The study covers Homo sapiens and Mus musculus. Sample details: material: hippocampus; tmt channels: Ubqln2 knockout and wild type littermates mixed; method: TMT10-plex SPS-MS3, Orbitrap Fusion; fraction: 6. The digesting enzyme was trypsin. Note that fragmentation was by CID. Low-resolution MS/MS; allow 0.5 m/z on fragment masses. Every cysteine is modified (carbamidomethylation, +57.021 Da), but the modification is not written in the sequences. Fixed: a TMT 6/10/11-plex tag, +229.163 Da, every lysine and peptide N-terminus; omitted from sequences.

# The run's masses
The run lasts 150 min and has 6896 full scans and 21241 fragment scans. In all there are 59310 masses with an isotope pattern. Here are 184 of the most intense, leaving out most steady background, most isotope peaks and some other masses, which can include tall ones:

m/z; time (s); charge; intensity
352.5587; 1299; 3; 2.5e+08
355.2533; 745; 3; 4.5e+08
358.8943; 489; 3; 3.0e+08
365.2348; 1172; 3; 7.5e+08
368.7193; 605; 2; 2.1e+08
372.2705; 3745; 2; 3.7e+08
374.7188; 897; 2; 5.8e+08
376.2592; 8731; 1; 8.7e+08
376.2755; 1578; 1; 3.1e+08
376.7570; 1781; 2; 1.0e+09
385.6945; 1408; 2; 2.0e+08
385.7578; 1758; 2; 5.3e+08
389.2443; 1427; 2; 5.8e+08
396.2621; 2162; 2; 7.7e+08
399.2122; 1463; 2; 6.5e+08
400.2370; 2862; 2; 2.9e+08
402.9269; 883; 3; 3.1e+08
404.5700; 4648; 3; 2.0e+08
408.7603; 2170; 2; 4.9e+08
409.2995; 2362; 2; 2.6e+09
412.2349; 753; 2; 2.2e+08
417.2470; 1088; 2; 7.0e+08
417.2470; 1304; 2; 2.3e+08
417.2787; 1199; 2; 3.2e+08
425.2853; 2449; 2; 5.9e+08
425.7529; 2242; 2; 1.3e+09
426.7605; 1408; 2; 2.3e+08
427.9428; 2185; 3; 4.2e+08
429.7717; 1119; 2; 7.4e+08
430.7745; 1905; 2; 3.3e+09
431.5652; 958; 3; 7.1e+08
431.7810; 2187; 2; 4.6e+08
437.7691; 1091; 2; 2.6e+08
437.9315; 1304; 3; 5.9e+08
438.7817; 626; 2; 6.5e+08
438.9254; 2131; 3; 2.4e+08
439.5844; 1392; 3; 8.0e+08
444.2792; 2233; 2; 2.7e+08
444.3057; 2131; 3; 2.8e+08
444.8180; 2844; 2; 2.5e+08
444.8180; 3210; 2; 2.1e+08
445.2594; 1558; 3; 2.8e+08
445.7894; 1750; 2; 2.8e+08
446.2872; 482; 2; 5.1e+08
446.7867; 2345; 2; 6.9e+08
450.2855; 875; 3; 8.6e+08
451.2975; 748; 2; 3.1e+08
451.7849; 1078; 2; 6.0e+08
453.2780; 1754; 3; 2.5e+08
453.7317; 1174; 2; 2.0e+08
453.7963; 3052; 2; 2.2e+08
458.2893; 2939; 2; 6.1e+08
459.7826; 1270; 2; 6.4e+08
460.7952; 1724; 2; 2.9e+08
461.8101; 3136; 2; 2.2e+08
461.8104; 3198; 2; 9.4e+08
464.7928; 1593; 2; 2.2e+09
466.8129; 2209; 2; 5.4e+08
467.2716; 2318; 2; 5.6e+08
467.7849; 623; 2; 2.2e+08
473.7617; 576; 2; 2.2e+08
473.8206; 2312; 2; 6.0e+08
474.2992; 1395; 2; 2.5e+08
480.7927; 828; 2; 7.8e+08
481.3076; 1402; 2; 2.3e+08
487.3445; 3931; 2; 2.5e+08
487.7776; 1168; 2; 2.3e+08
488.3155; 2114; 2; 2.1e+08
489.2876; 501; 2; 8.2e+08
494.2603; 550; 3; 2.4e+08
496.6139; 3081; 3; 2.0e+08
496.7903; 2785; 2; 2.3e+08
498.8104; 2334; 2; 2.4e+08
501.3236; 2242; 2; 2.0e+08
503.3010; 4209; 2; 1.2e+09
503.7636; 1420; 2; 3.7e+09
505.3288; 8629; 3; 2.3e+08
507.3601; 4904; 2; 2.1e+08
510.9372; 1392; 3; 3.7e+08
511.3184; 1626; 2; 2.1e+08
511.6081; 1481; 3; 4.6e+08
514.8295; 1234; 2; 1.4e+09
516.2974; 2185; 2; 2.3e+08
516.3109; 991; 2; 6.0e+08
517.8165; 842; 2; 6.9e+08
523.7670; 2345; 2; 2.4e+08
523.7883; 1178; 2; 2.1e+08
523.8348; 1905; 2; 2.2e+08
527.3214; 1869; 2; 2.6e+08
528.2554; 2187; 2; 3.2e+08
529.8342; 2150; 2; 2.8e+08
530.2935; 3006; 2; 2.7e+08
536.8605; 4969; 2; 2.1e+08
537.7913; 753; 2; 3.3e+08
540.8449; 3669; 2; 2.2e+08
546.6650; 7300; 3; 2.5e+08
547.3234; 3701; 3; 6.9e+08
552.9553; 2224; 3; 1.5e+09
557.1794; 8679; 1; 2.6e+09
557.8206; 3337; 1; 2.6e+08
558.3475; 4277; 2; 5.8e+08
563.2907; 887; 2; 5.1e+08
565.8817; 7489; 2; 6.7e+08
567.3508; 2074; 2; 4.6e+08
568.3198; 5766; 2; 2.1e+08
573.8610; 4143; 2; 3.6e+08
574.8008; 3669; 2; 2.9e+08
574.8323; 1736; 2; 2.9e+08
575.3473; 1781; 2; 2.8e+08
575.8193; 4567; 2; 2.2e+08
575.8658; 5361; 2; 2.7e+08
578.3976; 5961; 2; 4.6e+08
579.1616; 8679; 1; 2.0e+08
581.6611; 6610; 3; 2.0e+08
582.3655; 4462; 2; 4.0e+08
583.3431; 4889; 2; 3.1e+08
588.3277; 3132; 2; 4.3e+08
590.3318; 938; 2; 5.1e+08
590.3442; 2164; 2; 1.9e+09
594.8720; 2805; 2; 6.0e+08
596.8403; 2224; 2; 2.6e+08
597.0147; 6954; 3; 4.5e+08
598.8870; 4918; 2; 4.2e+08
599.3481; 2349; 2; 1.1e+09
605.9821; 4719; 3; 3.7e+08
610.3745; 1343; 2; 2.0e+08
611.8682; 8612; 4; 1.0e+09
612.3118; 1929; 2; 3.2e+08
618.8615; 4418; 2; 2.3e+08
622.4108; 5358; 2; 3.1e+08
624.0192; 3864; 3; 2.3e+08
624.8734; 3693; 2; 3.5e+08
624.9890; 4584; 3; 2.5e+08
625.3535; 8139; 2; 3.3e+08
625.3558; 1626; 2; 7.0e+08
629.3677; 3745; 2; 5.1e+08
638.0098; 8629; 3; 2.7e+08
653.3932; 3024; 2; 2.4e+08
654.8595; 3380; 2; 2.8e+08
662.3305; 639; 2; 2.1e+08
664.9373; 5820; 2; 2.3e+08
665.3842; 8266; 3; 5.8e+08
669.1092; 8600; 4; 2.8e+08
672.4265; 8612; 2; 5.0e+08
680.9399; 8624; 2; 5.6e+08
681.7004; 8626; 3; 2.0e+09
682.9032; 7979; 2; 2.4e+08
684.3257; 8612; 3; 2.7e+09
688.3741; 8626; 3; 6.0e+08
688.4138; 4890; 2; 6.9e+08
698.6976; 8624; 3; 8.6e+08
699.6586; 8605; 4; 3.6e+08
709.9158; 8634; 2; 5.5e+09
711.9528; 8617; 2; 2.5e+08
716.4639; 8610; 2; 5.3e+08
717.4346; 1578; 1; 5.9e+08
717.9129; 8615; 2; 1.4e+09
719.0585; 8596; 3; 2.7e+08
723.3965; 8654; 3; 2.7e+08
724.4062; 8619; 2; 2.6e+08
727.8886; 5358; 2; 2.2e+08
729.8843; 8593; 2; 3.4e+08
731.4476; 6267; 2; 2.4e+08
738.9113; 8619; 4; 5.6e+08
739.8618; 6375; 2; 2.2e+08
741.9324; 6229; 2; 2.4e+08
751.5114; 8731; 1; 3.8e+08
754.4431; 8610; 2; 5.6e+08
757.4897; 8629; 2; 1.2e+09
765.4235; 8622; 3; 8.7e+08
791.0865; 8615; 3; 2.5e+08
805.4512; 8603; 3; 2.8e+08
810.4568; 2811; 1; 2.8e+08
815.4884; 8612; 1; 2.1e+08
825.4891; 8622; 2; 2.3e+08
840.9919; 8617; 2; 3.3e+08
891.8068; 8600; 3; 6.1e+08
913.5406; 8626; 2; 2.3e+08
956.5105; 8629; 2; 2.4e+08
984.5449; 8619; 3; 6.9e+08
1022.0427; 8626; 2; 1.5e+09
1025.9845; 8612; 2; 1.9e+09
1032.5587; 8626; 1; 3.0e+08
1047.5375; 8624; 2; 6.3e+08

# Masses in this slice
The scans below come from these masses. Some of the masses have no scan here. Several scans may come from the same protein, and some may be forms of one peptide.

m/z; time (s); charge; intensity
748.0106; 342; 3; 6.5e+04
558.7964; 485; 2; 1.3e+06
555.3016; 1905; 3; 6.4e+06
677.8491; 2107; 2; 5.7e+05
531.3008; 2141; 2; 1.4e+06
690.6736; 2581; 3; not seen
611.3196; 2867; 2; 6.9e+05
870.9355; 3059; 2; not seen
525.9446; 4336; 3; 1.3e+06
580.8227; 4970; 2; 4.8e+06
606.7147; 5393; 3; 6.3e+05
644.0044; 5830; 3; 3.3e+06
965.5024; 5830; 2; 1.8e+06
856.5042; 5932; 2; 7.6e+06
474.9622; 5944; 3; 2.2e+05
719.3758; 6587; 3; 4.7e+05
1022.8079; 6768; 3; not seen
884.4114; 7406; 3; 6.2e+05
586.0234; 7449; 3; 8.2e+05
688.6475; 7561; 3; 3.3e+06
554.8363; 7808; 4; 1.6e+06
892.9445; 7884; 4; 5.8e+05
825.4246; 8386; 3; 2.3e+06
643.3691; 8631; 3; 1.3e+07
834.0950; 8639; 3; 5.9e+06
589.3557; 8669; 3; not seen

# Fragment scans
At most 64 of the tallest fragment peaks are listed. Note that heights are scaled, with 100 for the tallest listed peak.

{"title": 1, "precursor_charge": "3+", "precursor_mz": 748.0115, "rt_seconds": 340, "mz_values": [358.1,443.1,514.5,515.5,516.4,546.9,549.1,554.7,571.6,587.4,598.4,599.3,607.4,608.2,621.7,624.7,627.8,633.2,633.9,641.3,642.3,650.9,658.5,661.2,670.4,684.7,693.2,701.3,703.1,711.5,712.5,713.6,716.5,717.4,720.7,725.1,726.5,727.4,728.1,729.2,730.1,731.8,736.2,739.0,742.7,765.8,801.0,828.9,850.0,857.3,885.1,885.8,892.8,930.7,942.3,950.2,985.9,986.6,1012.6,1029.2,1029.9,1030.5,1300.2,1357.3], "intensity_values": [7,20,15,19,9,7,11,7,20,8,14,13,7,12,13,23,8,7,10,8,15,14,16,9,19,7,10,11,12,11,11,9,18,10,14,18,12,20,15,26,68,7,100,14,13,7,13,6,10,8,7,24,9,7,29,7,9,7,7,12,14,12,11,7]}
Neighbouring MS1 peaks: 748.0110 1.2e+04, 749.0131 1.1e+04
Likeliest peptide: GGGGGGNNGGNGGASGPSGGGGSGGPR, 90%
Protein: Protein FAM117B (Fam117b, Q3U3E2)
Marked peaks:
515.5,b5 or y13++
554.7,b6-H2O
587.4,y7
608.2,y16++
650.9,b15++
857.3,b21++
885.8,y11 or b22++
950.2,y25++
1029.9,y13

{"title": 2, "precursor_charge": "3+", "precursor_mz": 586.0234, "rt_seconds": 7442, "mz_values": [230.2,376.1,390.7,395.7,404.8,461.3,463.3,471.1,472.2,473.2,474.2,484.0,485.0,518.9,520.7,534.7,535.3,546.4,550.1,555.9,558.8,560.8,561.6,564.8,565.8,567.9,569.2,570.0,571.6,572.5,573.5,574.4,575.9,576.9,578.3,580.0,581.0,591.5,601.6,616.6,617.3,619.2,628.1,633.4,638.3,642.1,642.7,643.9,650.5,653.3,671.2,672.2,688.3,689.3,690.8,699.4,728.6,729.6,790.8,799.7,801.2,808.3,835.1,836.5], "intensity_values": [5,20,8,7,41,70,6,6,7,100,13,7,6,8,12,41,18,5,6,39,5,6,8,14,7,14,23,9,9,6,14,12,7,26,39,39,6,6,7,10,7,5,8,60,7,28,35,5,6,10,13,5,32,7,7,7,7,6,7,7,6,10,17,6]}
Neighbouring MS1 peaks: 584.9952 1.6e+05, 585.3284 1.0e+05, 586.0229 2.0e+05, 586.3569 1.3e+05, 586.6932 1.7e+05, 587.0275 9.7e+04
Likeliest peptide: QIISHLFSQPK, 99%
Protein: Nuclear pore complex protein Nup160 (Nup160, Q9Z0W3)
Marked peaks:
376.1,y1
404.8,b5++
461.3,b6++
471.1,b2
473.2,y2
474.2,y2 isotope
534.7,b7++
569.2,b8-H2O++
578.3,b8++
580.0,precursor-H2O+++
633.4,b9-H2O++
642.7,b9++
653.3,b4-H2O
671.2,b4 or y4-NH3
688.3,y4
689.3,y4 isotope
808.3,b5

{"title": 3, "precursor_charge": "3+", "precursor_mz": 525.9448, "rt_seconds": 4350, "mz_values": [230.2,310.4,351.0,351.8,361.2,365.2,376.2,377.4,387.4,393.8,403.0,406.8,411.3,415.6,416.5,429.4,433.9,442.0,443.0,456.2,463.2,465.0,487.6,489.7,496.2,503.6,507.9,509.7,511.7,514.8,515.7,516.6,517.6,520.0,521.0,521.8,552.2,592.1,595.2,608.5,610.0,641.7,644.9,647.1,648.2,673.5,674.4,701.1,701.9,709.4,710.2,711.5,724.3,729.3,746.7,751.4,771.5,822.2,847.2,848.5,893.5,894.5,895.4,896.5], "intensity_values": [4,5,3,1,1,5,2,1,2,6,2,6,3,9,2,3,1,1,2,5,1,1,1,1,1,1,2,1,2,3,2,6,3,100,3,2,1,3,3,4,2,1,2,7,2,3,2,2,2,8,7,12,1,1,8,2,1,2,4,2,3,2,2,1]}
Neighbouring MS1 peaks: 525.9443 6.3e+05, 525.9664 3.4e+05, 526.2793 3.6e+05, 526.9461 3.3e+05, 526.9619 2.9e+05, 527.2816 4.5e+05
Likeliest peptide: TTCHTVMEVLR, 98%
Protein: Serine/threonine-protein kinase mTOR (Mtor, Q9JLN9)
Marked peaks:
520.0,precursor-H2O+++
592.1,b3
595.2,b8++
647.1,y5
648.2,y5 isotope
847.2,y7

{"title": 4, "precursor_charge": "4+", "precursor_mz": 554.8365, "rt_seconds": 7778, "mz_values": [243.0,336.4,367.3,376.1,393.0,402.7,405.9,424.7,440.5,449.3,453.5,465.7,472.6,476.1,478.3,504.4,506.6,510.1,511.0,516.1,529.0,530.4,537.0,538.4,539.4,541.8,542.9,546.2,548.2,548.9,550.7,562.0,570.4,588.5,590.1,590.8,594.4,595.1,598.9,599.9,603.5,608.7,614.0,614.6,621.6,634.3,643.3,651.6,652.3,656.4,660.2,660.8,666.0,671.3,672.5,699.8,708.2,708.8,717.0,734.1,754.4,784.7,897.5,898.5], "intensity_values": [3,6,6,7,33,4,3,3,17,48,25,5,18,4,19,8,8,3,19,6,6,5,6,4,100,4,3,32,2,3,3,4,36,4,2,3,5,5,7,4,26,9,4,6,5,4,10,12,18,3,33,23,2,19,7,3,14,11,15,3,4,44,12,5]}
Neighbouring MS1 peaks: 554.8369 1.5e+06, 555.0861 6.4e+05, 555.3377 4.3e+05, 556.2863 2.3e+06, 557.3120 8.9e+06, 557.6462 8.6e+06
Likeliest peptide: GISALLLNQGN[Deamidated]GDKK, 98%
Protein: Sodium/calcium exchanger 2 (Slc8a2, Q8K596)
Marked peaks:
376.1,y1
393.0,b6++
440.5,b7-H2O++ or y8+++
449.3,b7++
453.5,y4++
478.3,y9+++
506.6,b8++
511.0,y5++
539.4,y6++
570.4,b9++
603.5,y7++
643.3,a5
660.2,y8++
671.3,b5
672.5,b5 isotope
717.0,y9++
784.7,b6
897.5,b7
898.5,b7 isotope

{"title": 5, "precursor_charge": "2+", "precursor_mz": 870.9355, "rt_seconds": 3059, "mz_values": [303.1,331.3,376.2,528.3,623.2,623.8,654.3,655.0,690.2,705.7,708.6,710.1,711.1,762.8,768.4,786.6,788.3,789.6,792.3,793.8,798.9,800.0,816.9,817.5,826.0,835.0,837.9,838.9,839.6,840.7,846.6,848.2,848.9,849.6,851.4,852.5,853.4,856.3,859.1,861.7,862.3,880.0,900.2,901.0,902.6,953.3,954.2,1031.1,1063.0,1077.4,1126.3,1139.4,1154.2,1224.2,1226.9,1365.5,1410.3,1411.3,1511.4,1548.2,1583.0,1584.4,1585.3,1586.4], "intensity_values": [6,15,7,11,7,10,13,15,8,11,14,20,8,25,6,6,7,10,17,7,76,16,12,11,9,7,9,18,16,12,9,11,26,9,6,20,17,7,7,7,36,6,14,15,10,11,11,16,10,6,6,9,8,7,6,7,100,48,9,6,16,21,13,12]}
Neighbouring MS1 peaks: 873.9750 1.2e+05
Likeliest peptide: TPSSWNESSCK, 99%
Protein: Trinucleotide repeat-containing gene 6B protein (Tnrc6b, Q8BKI2)
Marked peaks:
303.1,a1
376.2,y1
623.2,y3
705.7,y10++
710.1,y4
711.1,y4 isotope
788.3,b5
861.7,precursor-H2O++
953.3,y6
1031.1,b7
1139.4,y7
1365.5,b10
1410.3,y10
1411.3,y10 isotope

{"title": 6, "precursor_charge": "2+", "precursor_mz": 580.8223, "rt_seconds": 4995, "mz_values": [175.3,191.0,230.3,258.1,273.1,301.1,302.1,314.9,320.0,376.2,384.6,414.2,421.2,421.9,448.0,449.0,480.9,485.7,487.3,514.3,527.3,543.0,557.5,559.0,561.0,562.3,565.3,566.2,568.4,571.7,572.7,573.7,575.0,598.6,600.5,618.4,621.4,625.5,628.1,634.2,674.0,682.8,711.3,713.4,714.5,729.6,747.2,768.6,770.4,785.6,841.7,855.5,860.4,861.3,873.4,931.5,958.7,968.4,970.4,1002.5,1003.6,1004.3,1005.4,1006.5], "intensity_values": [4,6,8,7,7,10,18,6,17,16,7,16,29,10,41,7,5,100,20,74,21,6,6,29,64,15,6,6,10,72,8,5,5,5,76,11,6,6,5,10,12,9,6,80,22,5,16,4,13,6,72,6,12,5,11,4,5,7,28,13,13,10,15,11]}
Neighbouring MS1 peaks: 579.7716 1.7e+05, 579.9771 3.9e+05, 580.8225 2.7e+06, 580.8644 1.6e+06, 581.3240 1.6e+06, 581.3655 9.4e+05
Likeliest peptide: SGIIIGAEGD, 99%
Protein: Sodium/calcium exchanger 2 (Slc8a2, Q8K596)
Marked peaks:
191.0,y2
302.1,y3-H2O
320.0,y3
448.0,y5
449.0,y5 isotope
487.3,b3
561.0,y6
571.7,precursor-H2O++
600.5,b4
674.0,y7
713.4,b5
714.5,b5 isotope
770.4,b6
841.7,b7
970.4,b8

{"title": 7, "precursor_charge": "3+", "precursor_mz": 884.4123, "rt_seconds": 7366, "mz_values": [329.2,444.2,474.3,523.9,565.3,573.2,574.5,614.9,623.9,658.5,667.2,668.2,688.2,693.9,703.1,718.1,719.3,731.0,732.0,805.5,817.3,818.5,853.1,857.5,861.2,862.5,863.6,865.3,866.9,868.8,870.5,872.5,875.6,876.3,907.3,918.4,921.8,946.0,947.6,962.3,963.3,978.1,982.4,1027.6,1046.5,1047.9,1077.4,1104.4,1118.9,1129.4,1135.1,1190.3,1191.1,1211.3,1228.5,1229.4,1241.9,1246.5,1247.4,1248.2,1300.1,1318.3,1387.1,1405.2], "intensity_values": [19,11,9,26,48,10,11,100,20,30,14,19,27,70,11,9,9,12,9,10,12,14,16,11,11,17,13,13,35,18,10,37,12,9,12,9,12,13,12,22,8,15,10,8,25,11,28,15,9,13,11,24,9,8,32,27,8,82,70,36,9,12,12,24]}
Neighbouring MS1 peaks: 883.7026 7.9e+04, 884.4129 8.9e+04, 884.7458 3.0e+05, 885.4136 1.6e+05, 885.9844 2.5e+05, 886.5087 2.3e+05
Likeliest peptide: EQFIEAVTVSAGDEEEDEDGPR, 99%
Protein: Sodium/calcium exchanger 2 (Slc8a2, Q8K596)
Marked peaks:
329.2,y3
444.2,y4
573.2,y5
688.2,y6
693.9,b11-H2O++
703.1,y13++ or b11++
817.3,y7
876.3,b5
982.4,b16++
1046.5,b7
1104.4,b18++
1190.3,y10
1191.1,y10 isotope
1228.5,b9-H2O
1229.4,b9-H2O isotope
1246.5,b9
1318.3,y12

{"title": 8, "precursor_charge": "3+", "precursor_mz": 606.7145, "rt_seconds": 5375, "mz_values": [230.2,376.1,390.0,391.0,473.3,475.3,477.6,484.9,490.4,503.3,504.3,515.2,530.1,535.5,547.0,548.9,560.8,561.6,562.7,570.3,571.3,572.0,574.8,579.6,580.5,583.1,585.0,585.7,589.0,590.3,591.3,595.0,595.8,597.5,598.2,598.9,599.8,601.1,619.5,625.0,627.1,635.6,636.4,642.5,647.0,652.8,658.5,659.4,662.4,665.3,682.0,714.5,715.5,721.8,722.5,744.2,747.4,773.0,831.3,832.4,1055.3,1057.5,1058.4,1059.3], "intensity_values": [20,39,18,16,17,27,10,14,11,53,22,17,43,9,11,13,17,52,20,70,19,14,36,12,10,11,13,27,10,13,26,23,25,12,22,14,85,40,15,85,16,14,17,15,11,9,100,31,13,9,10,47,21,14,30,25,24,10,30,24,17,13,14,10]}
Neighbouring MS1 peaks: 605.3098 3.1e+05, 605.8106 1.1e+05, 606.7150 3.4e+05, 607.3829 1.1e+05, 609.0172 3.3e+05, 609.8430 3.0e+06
Likeliest peptide: CLPPPPKPPK, 98%
Protein: Large ribosomal subunit protein uL10m (Mrpl10, Q3TBW2)
Marked peaks:
376.1,y1
390.0,b1
473.3,y2
475.3,a2
503.3,b2
504.3,b2 isotope
561.6,y6++
570.3,y3
571.3,y3 isotope
601.1,precursor-H2O+++
625.0,b7++
658.5,y8++
721.8,b9++

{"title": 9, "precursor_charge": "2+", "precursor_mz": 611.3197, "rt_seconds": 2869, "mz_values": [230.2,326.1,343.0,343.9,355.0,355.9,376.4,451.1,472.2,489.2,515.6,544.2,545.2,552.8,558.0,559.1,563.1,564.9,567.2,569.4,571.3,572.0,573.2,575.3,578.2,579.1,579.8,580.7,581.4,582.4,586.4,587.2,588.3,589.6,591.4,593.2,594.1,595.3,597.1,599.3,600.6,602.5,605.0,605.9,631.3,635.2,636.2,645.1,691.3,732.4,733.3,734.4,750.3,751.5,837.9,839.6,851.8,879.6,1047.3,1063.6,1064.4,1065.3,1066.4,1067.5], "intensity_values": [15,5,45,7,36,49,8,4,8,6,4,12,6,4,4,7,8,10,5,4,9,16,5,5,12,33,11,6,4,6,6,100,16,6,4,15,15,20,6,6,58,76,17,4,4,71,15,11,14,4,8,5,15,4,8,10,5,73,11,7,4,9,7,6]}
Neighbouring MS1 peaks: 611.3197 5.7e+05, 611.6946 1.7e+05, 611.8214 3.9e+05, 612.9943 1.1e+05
Likeliest peptide: IEDYEPAR, 98%
Protein: Cell surface hyaluronidase (Cemip2, Q5FWI3)
Marked peaks:
326.1,y3-NH3
343.0,y3 or b1
472.2,y4 or b2
559.1,a3
569.4,b3-H2O
587.2,b3
588.3,b3 isotope
602.5,precursor-H2O++
635.2,y5
636.2,y5 isotope
733.3,y6-NH3 or b4-NH3
750.3,y6 or b4
879.6,y7 or b5
1047.3,b7

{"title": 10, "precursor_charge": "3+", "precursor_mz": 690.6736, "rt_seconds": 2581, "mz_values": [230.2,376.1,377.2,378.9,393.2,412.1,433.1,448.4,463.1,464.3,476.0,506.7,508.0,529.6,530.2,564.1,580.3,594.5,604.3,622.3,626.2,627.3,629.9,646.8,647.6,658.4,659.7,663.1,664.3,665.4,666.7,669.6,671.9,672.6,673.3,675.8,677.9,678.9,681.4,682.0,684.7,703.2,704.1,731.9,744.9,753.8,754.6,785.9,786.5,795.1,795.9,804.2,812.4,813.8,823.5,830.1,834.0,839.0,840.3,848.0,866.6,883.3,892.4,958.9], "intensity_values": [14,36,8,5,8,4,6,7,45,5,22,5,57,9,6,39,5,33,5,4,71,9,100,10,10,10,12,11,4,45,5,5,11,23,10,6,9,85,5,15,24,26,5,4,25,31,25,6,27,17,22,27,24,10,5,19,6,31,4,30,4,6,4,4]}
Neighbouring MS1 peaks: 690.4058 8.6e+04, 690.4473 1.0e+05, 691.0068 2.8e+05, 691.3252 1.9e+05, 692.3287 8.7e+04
Likeliest peptide: THSDASDDEAFTTSK, 99%
Protein: Rho GTPase-activating protein 5 (Arhgap5, P97393)
Marked peaks:
376.1,y1
377.2,y1 isotope
463.1,y2
464.3,y2 isotope
506.7,y7++
529.6,b8++
564.1,y3 or y8++
594.5,b9++
629.9,b10++
665.4,y10++ or y4
684.7,precursor-H2O+++
703.2,b11++
744.9,b12-H2O++
753.8,b12++
804.2,b13++
812.4,y5
839.0,b14-H2O++
848.0,b14++
883.3,y6

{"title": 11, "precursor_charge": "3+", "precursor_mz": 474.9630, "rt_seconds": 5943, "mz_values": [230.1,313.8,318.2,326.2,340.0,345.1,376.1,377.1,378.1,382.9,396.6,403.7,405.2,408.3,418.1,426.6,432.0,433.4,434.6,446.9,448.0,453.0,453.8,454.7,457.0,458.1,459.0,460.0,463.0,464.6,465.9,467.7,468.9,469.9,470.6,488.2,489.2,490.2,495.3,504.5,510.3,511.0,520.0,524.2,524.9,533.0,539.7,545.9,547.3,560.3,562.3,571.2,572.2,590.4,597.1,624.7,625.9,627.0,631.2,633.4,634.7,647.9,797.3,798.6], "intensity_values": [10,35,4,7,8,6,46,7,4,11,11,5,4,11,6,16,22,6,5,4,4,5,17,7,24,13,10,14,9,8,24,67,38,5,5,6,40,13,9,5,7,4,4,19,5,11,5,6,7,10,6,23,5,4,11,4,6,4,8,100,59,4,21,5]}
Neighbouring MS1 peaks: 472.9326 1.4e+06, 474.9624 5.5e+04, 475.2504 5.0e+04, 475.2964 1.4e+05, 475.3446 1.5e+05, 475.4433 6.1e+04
Likeliest peptide: DLLPEHLK, 99%
Protein: Class E basic helix-loop-helix protein 40 (Bhlhe40, O35185) (or a close relative)
Marked peaks:
313.8,y3++
345.1,b1
376.1,y1
377.1,y1 isotope
426.6,y5++
467.7,b6++
489.2,y2
490.2,y2 isotope
524.2,b7++
571.2,b3
572.2,b3 isotope
797.3,b5

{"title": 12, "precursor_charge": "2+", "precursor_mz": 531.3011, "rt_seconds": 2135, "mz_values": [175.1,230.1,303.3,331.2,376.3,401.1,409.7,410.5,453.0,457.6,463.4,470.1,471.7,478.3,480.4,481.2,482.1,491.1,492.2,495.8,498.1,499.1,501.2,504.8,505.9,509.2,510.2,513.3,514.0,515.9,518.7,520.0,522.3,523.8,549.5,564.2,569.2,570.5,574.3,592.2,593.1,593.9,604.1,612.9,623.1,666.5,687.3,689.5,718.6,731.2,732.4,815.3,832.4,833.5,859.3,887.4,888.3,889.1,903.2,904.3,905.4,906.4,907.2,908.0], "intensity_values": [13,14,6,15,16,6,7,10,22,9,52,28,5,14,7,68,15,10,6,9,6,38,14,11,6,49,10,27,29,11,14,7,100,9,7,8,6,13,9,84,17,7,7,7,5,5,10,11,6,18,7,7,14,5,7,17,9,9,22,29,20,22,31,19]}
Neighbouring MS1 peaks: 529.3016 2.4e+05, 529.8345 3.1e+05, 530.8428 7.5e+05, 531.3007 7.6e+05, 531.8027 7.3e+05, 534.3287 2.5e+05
Likeliest peptide: TFNPPTR, 85%; or something unlisted, 15%
Protein: Rho GTPase-activating protein 5 (Arhgap5, P97393)
Marked peaks:
175.1,y1
303.3,a1
331.2,b1
470.1,y4
478.3,b2
522.3,precursor-H2O++
564.2,a3
574.3,b3-H2O
592.2,b3
593.1,b3 isotope
731.2,y6
859.3,a6
887.4,b6
888.3,b6 isotope

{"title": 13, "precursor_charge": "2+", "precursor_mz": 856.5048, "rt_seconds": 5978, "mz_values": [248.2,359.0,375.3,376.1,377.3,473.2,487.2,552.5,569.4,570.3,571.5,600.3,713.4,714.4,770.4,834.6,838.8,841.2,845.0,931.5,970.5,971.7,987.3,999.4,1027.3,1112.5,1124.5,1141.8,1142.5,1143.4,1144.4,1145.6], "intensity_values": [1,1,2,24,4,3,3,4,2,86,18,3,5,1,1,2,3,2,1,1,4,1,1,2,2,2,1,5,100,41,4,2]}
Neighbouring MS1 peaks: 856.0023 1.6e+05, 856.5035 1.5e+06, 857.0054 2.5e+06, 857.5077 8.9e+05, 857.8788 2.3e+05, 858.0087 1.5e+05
Relative to scan 6, this peptide measures about 551.37 Da heavier. Shared peaks include that scan's b3, b4, b5, b6 and b8. Shifted by that mass: scan 6's y5 to 999.4 (y8 here), y6 to 1112.5 (y9 here).
Likeliest peptide: SGIIIGAEGDPPK, 99%
Protein: Sodium/calcium exchanger 2 (Slc8a2, Q8K596)
Marked peaks:
376.1,y1
377.3,y1 isotope
473.2,y2
487.2,b3
570.3,y3
600.3,b4
713.4,b5
714.4,b5 isotope
770.4,b6
970.5,b8
999.4,y8
1112.5,y9
1124.5,b10-H2O
1142.5,b10
1143.4,b10 isotope

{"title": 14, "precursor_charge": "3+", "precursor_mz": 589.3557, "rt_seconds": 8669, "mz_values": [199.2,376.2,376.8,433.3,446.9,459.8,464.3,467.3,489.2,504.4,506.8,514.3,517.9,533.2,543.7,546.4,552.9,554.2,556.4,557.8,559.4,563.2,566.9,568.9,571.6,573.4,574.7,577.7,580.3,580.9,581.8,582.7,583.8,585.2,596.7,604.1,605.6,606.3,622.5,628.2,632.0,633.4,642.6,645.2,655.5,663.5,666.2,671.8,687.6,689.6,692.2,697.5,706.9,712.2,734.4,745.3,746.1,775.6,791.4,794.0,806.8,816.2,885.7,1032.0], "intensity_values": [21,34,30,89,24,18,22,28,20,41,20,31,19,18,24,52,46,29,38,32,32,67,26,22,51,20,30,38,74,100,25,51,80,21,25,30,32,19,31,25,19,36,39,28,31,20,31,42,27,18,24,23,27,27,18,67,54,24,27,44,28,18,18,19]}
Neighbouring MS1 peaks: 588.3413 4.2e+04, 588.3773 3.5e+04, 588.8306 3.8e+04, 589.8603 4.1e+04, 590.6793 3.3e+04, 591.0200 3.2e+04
Likeliest peptide: unidentified

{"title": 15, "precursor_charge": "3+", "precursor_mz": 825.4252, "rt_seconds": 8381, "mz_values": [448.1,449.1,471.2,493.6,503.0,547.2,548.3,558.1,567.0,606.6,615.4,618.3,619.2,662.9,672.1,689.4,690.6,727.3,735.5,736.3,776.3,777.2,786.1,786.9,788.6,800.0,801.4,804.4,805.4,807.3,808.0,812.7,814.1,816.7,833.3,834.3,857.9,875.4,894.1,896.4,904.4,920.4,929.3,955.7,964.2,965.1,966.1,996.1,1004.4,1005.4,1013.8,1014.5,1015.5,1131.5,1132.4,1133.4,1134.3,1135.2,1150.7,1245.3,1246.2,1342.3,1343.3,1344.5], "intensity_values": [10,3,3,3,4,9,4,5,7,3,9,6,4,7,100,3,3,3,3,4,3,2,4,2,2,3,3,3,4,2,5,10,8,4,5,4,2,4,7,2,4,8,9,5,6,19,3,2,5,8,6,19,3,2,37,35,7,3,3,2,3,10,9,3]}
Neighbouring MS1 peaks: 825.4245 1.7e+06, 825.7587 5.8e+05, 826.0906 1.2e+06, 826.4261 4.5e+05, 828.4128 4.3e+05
Likeliest peptide: LEGGVAYNVIPATMSASFDFR, 30%; or something unlisted, 70%
Protein: Aminoacylase-1 (ACY1, Q03154, Homo sapiens), if the peptide is right
Marked peaks:
615.4,y11++
672.1,y12++ or b11++
965.1,y18-NH3++
1132.4,y10 or b9
1342.3,y12
1343.3,y12 isotope

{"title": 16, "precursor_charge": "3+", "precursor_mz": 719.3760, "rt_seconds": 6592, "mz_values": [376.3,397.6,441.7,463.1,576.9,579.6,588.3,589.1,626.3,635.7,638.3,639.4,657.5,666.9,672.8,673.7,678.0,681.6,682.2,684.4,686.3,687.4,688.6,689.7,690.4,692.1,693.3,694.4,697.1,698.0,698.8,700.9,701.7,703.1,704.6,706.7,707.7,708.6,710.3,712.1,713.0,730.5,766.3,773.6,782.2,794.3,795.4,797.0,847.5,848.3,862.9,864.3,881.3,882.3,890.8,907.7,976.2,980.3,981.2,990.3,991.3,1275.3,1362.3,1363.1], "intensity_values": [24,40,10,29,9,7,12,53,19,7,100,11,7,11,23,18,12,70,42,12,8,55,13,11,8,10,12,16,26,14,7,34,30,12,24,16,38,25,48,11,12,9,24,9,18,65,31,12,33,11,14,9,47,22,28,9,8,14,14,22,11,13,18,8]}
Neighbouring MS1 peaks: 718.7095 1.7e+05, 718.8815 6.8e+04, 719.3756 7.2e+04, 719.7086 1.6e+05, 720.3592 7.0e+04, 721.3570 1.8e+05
Likeliest peptide: AAEDNPYWVSPAYSK, 99%
Protein: WD repeat-containing protein 70 (Wdr70, Q3TWF6)
Marked peaks:
397.6,y5++
463.1,y2
579.6,b8-H2O++
589.1,b8++
626.3,y3
638.3,b9++
672.8,b10-H2O++
681.6,b10++
712.1,b5-H2O
730.5,b11++
766.3,b12++
794.3,y5
795.4,y5 isotope
847.5,b13++
864.3,y6-NH3
881.3,y6
882.3,y6 isotope
890.8,b14++
980.3,y7
990.3,b7
991.3,b7 isotope
1275.3,b9

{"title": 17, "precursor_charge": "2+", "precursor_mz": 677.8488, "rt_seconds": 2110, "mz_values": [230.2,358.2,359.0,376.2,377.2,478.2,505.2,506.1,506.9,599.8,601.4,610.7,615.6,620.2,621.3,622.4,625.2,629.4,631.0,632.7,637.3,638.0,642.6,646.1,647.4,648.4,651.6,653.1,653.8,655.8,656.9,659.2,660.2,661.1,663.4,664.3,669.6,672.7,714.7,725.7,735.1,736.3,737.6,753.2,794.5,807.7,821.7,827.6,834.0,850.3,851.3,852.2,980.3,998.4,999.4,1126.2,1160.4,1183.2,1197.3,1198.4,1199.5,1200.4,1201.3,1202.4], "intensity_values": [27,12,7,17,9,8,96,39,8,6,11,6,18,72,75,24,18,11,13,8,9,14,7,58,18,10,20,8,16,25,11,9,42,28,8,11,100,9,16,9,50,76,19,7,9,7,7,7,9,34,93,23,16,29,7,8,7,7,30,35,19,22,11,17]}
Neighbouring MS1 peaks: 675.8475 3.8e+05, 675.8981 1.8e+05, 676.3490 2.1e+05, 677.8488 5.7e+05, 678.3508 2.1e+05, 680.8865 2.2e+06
Likeliest peptide: QFDDDEK, 95%
Protein: AP-2 complex subunit sigma (Ap2s1, P62743)
Marked peaks:
358.2,b1
376.2,y1
505.2,y2 or b2
620.2,y3 or b3
669.6,precursor-NH3++
735.1,y4 or b4
850.3,y5
980.3,y6-NH3

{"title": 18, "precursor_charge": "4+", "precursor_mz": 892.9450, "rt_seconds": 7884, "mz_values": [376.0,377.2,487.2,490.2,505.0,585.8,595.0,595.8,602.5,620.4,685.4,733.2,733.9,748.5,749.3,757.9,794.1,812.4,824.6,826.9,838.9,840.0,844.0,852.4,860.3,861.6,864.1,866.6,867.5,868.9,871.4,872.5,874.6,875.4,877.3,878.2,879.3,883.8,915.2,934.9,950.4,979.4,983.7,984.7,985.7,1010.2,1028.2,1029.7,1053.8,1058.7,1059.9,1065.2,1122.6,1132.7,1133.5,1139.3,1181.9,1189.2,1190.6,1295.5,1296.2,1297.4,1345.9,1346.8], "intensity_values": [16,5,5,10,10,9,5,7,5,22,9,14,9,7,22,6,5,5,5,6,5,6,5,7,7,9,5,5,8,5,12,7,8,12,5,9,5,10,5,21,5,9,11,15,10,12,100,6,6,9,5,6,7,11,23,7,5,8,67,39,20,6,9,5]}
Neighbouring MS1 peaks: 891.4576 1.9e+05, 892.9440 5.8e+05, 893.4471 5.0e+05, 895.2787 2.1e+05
Likeliest peptide: RGDVLDYSSSGVSTNEASPLDPITEEDEK, 90%
Protein: Kinase D-interacting substrate of 220 kDa (Kidins220, E9Q9B7)
Marked peaks:
376.0,y1
377.2,y1 isotope
487.2,y2-H2O
490.2,y6++
505.0,y2
620.4,y3
733.2,b12++
749.3,y4
757.9,y11++
860.3,y5-H2O
875.4,b15-H2O++
878.2,y5
879.3,y5 isotope
979.4,y6
984.7,b17++
1028.2,b18++
1133.5,b20++
1189.2,y8
1190.6,b21++
1295.5,b23++
1345.9,b24++

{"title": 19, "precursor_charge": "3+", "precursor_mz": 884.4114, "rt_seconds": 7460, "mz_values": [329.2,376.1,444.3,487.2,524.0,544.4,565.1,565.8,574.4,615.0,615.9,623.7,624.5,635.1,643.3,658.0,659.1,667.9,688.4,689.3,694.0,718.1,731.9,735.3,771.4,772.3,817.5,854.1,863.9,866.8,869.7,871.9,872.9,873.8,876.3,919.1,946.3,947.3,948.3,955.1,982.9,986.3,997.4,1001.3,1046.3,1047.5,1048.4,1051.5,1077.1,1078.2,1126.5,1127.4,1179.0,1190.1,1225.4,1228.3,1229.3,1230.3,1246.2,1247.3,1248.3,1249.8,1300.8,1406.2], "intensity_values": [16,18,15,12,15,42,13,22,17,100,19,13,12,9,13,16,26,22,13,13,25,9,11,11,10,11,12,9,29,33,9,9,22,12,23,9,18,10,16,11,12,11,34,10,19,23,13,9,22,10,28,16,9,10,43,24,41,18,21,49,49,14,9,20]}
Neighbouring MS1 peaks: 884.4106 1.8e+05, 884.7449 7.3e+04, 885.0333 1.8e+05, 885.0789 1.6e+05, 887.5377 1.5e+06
Same precursor as scan 7, but 2 min later. The peaks in common include that scan's b5, b7 and y3.
Likeliest peptide: EQFIEAVTVSAGDEEEDEDGPR, 99%
Protein: Sodium/calcium exchanger 2 (Slc8a2, Q8K596)
Marked peaks:
329.2,y3
487.2,b2
876.3,b5
946.3,y8
1046.3,b7
1247.3,y11

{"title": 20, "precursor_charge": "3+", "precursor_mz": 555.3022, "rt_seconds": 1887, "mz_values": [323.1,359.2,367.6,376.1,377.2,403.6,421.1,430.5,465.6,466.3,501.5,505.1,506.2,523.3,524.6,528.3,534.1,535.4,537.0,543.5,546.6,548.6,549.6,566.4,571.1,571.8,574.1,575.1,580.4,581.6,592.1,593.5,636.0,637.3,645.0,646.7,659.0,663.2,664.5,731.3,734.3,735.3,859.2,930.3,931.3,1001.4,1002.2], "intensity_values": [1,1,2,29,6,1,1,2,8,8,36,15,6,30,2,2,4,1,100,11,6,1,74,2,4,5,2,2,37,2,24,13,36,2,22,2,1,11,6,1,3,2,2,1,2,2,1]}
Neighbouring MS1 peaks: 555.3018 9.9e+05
Likeliest peptide: GVEESQAAASEK, 99%
Protein: Protein TMED8 (Tmed8, Q3UHI4)
Marked peaks:
376.1,y1
377.2,y1 isotope
430.5,b6++
465.6,b7++
501.5,b8++
505.1,y2
506.2,y2 isotope
537.0,b9++
571.1,b10-H2O++
580.4,b10++
592.1,y3
636.0,b11-H2O++
645.0,b11++
663.2,y4
734.3,y5
735.3,y5 isotope
1001.4,b8

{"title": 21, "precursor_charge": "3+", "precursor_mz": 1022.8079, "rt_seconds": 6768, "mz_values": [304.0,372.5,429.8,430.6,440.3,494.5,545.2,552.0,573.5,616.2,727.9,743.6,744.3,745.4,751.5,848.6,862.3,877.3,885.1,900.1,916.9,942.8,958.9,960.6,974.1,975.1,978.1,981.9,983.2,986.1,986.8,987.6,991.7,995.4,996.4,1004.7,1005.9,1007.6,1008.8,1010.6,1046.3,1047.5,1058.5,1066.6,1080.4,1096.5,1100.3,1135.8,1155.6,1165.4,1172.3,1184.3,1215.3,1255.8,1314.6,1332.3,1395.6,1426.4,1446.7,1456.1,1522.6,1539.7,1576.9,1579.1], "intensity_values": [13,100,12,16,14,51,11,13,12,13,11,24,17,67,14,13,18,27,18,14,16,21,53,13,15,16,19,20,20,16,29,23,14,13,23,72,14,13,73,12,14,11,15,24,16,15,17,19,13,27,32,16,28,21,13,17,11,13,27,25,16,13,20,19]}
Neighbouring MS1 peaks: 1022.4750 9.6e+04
Likeliest peptide: EQFIEAVTVSAGDEEEDEDGPREER via the M+1 peak, 60%; or something unlisted, 40%
Protein: Sodium/calcium exchanger 2 (Slc8a2, Q8K596), if the peptide is right
Marked peaks:
304.0,y2
372.5,y6++
494.5,y8++
552.0,y9++
743.6,y6
745.4,y12++
848.6,a5
987.6,y8
1010.6,y18++
1576.9,b13

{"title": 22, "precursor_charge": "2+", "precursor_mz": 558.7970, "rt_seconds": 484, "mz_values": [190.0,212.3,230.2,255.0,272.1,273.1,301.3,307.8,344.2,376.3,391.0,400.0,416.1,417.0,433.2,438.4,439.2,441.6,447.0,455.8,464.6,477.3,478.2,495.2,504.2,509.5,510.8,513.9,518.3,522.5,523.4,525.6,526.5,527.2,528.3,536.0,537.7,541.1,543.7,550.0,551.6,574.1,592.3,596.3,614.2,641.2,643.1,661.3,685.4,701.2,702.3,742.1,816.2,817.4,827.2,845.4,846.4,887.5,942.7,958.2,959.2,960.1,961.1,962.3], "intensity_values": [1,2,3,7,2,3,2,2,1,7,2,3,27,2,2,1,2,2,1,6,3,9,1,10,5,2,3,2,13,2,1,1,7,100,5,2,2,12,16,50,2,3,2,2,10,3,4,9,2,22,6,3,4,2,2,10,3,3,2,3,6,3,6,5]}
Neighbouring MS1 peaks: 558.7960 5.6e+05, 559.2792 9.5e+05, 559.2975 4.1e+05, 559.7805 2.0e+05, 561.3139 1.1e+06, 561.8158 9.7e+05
Likeliest peptide: ADSASPSPR, 99%
Protein: G protein-regulated inducer of neurite outgrowth 1 (Gprin1, Q3UNH4)
Marked peaks:
255.0,y2-NH3
272.1,y2
273.1,a1
416.1,b2
417.0,b2 isotope
550.0,precursor-H2O++
574.1,b4
614.2,y6
643.1,b5-H2O
661.3,b5
701.2,y7
702.3,y7 isotope
816.2,y8
827.2,b7-H2O
845.4,b7
846.4,b7 isotope

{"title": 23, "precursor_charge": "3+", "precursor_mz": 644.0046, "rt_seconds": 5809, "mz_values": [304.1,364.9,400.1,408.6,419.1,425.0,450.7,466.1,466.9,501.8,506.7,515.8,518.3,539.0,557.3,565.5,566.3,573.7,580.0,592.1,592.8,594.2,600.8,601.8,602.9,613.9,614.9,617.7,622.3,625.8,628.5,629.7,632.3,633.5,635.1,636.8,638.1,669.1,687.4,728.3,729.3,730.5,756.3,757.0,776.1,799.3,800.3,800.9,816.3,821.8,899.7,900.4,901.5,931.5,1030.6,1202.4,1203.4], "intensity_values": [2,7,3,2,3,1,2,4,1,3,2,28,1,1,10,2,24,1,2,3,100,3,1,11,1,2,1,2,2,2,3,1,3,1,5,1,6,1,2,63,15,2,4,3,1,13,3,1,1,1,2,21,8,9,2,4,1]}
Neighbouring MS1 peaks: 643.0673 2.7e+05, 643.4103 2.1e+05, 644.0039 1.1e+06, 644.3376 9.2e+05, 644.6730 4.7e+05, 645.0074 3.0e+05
Likeliest peptide: STPTAEDVTAPLVDER, 99%
Protein: Microtubule-associated protein tau (Mapt, P10637)
Marked peaks:
304.1,y2
364.9,y6++
419.1,y3
450.7,y8++
506.7,b8-H2O++
515.8,b8++
557.3,b9-H2O++
566.3,b9++
592.8,b10-H2O++
601.8,b10++
622.3,y11++
638.1,precursor-H2O+++
728.3,y6
729.3,y6 isotope
799.3,y7
800.3,y7 isotope
900.4,y8
901.5,y8 isotope
931.5,b7
1202.4,b10
1203.4,b10 isotope

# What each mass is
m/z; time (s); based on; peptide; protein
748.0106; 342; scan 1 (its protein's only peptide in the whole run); GGGGGGNNGGNGGASGPSGGGGSGGPR; Fam117b (rests on one peptide)
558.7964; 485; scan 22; ADSASPSPR; Gprin1
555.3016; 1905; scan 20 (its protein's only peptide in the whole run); GVEESQAAASEK; Tmed8 (rests on one peptide)
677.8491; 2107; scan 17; QFDDDEK; Ap2s1
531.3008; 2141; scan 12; TFNPPTR; Arhgap5
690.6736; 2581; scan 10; THSDASDDEAFTTSK; Arhgap5
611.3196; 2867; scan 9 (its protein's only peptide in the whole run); IEDYEPAR; Cemip2 (rests on one peptide)
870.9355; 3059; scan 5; TPSSWNESSCK; Tnrc6b
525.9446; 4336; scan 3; TTCHTVMEVLR; Mtor
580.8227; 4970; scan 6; SGIIIGAEGD; Slc8a2
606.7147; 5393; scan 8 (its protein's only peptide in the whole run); CLPPPPKPPK; Mrpl10 (rests on one peptide)
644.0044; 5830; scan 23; STPTAEDVTAPLVDER; Mapt
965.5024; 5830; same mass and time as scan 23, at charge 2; STPTAEDVTAPLVDER; Mapt
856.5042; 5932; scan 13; SGIIIGAEGDPPK; Slc8a2
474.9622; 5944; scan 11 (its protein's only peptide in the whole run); DLLPEHLK; Bhlhe40 (or a close relative) (rests on one peptide)
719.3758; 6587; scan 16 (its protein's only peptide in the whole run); AAEDNPYWVSPAYSK; Wdr70 (rests on one peptide)
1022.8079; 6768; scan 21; EQFIEAVTVSAGDEEEDEDGPREER via the M+1 peak (uncertain); Slc8a2, if the peptide is right
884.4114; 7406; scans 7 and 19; EQFIEAVTVSAGDEEEDEDGPR; Slc8a2
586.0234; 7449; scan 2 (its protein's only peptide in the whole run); QIISHLFSQPK; Nup160 (rests on one peptide)
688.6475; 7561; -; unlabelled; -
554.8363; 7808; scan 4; GISALLLNQGN[Deamidated]GDKK; Slc8a2
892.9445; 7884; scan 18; RGDVLDYSSSGVSTNEASPLDPITEEDEK; Kidins220
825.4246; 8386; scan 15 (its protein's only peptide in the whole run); LEGGVAYNVIPATMSASFDFR (only a guess); ACY1, if the peptide is right (rests on one peptide)
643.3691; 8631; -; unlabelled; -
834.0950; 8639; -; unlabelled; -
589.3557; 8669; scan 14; unlabelled; -

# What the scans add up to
- Scans 4, 6, 7, 13 and 19: 4 peptides of Sodium/calcium exchanger 2 (Slc8a2, Q8K596). These scans cover residues 266-278, 620-634 and 693-714 of its 921 residues. Scan 21 may belong here too.
- Scans 10 and 12: 2 peptides of Rho GTPase-activating protein 5 (Arhgap5, P97393). These scans cover residues 1172-1186 and 1247-1253 of its 1503 residues.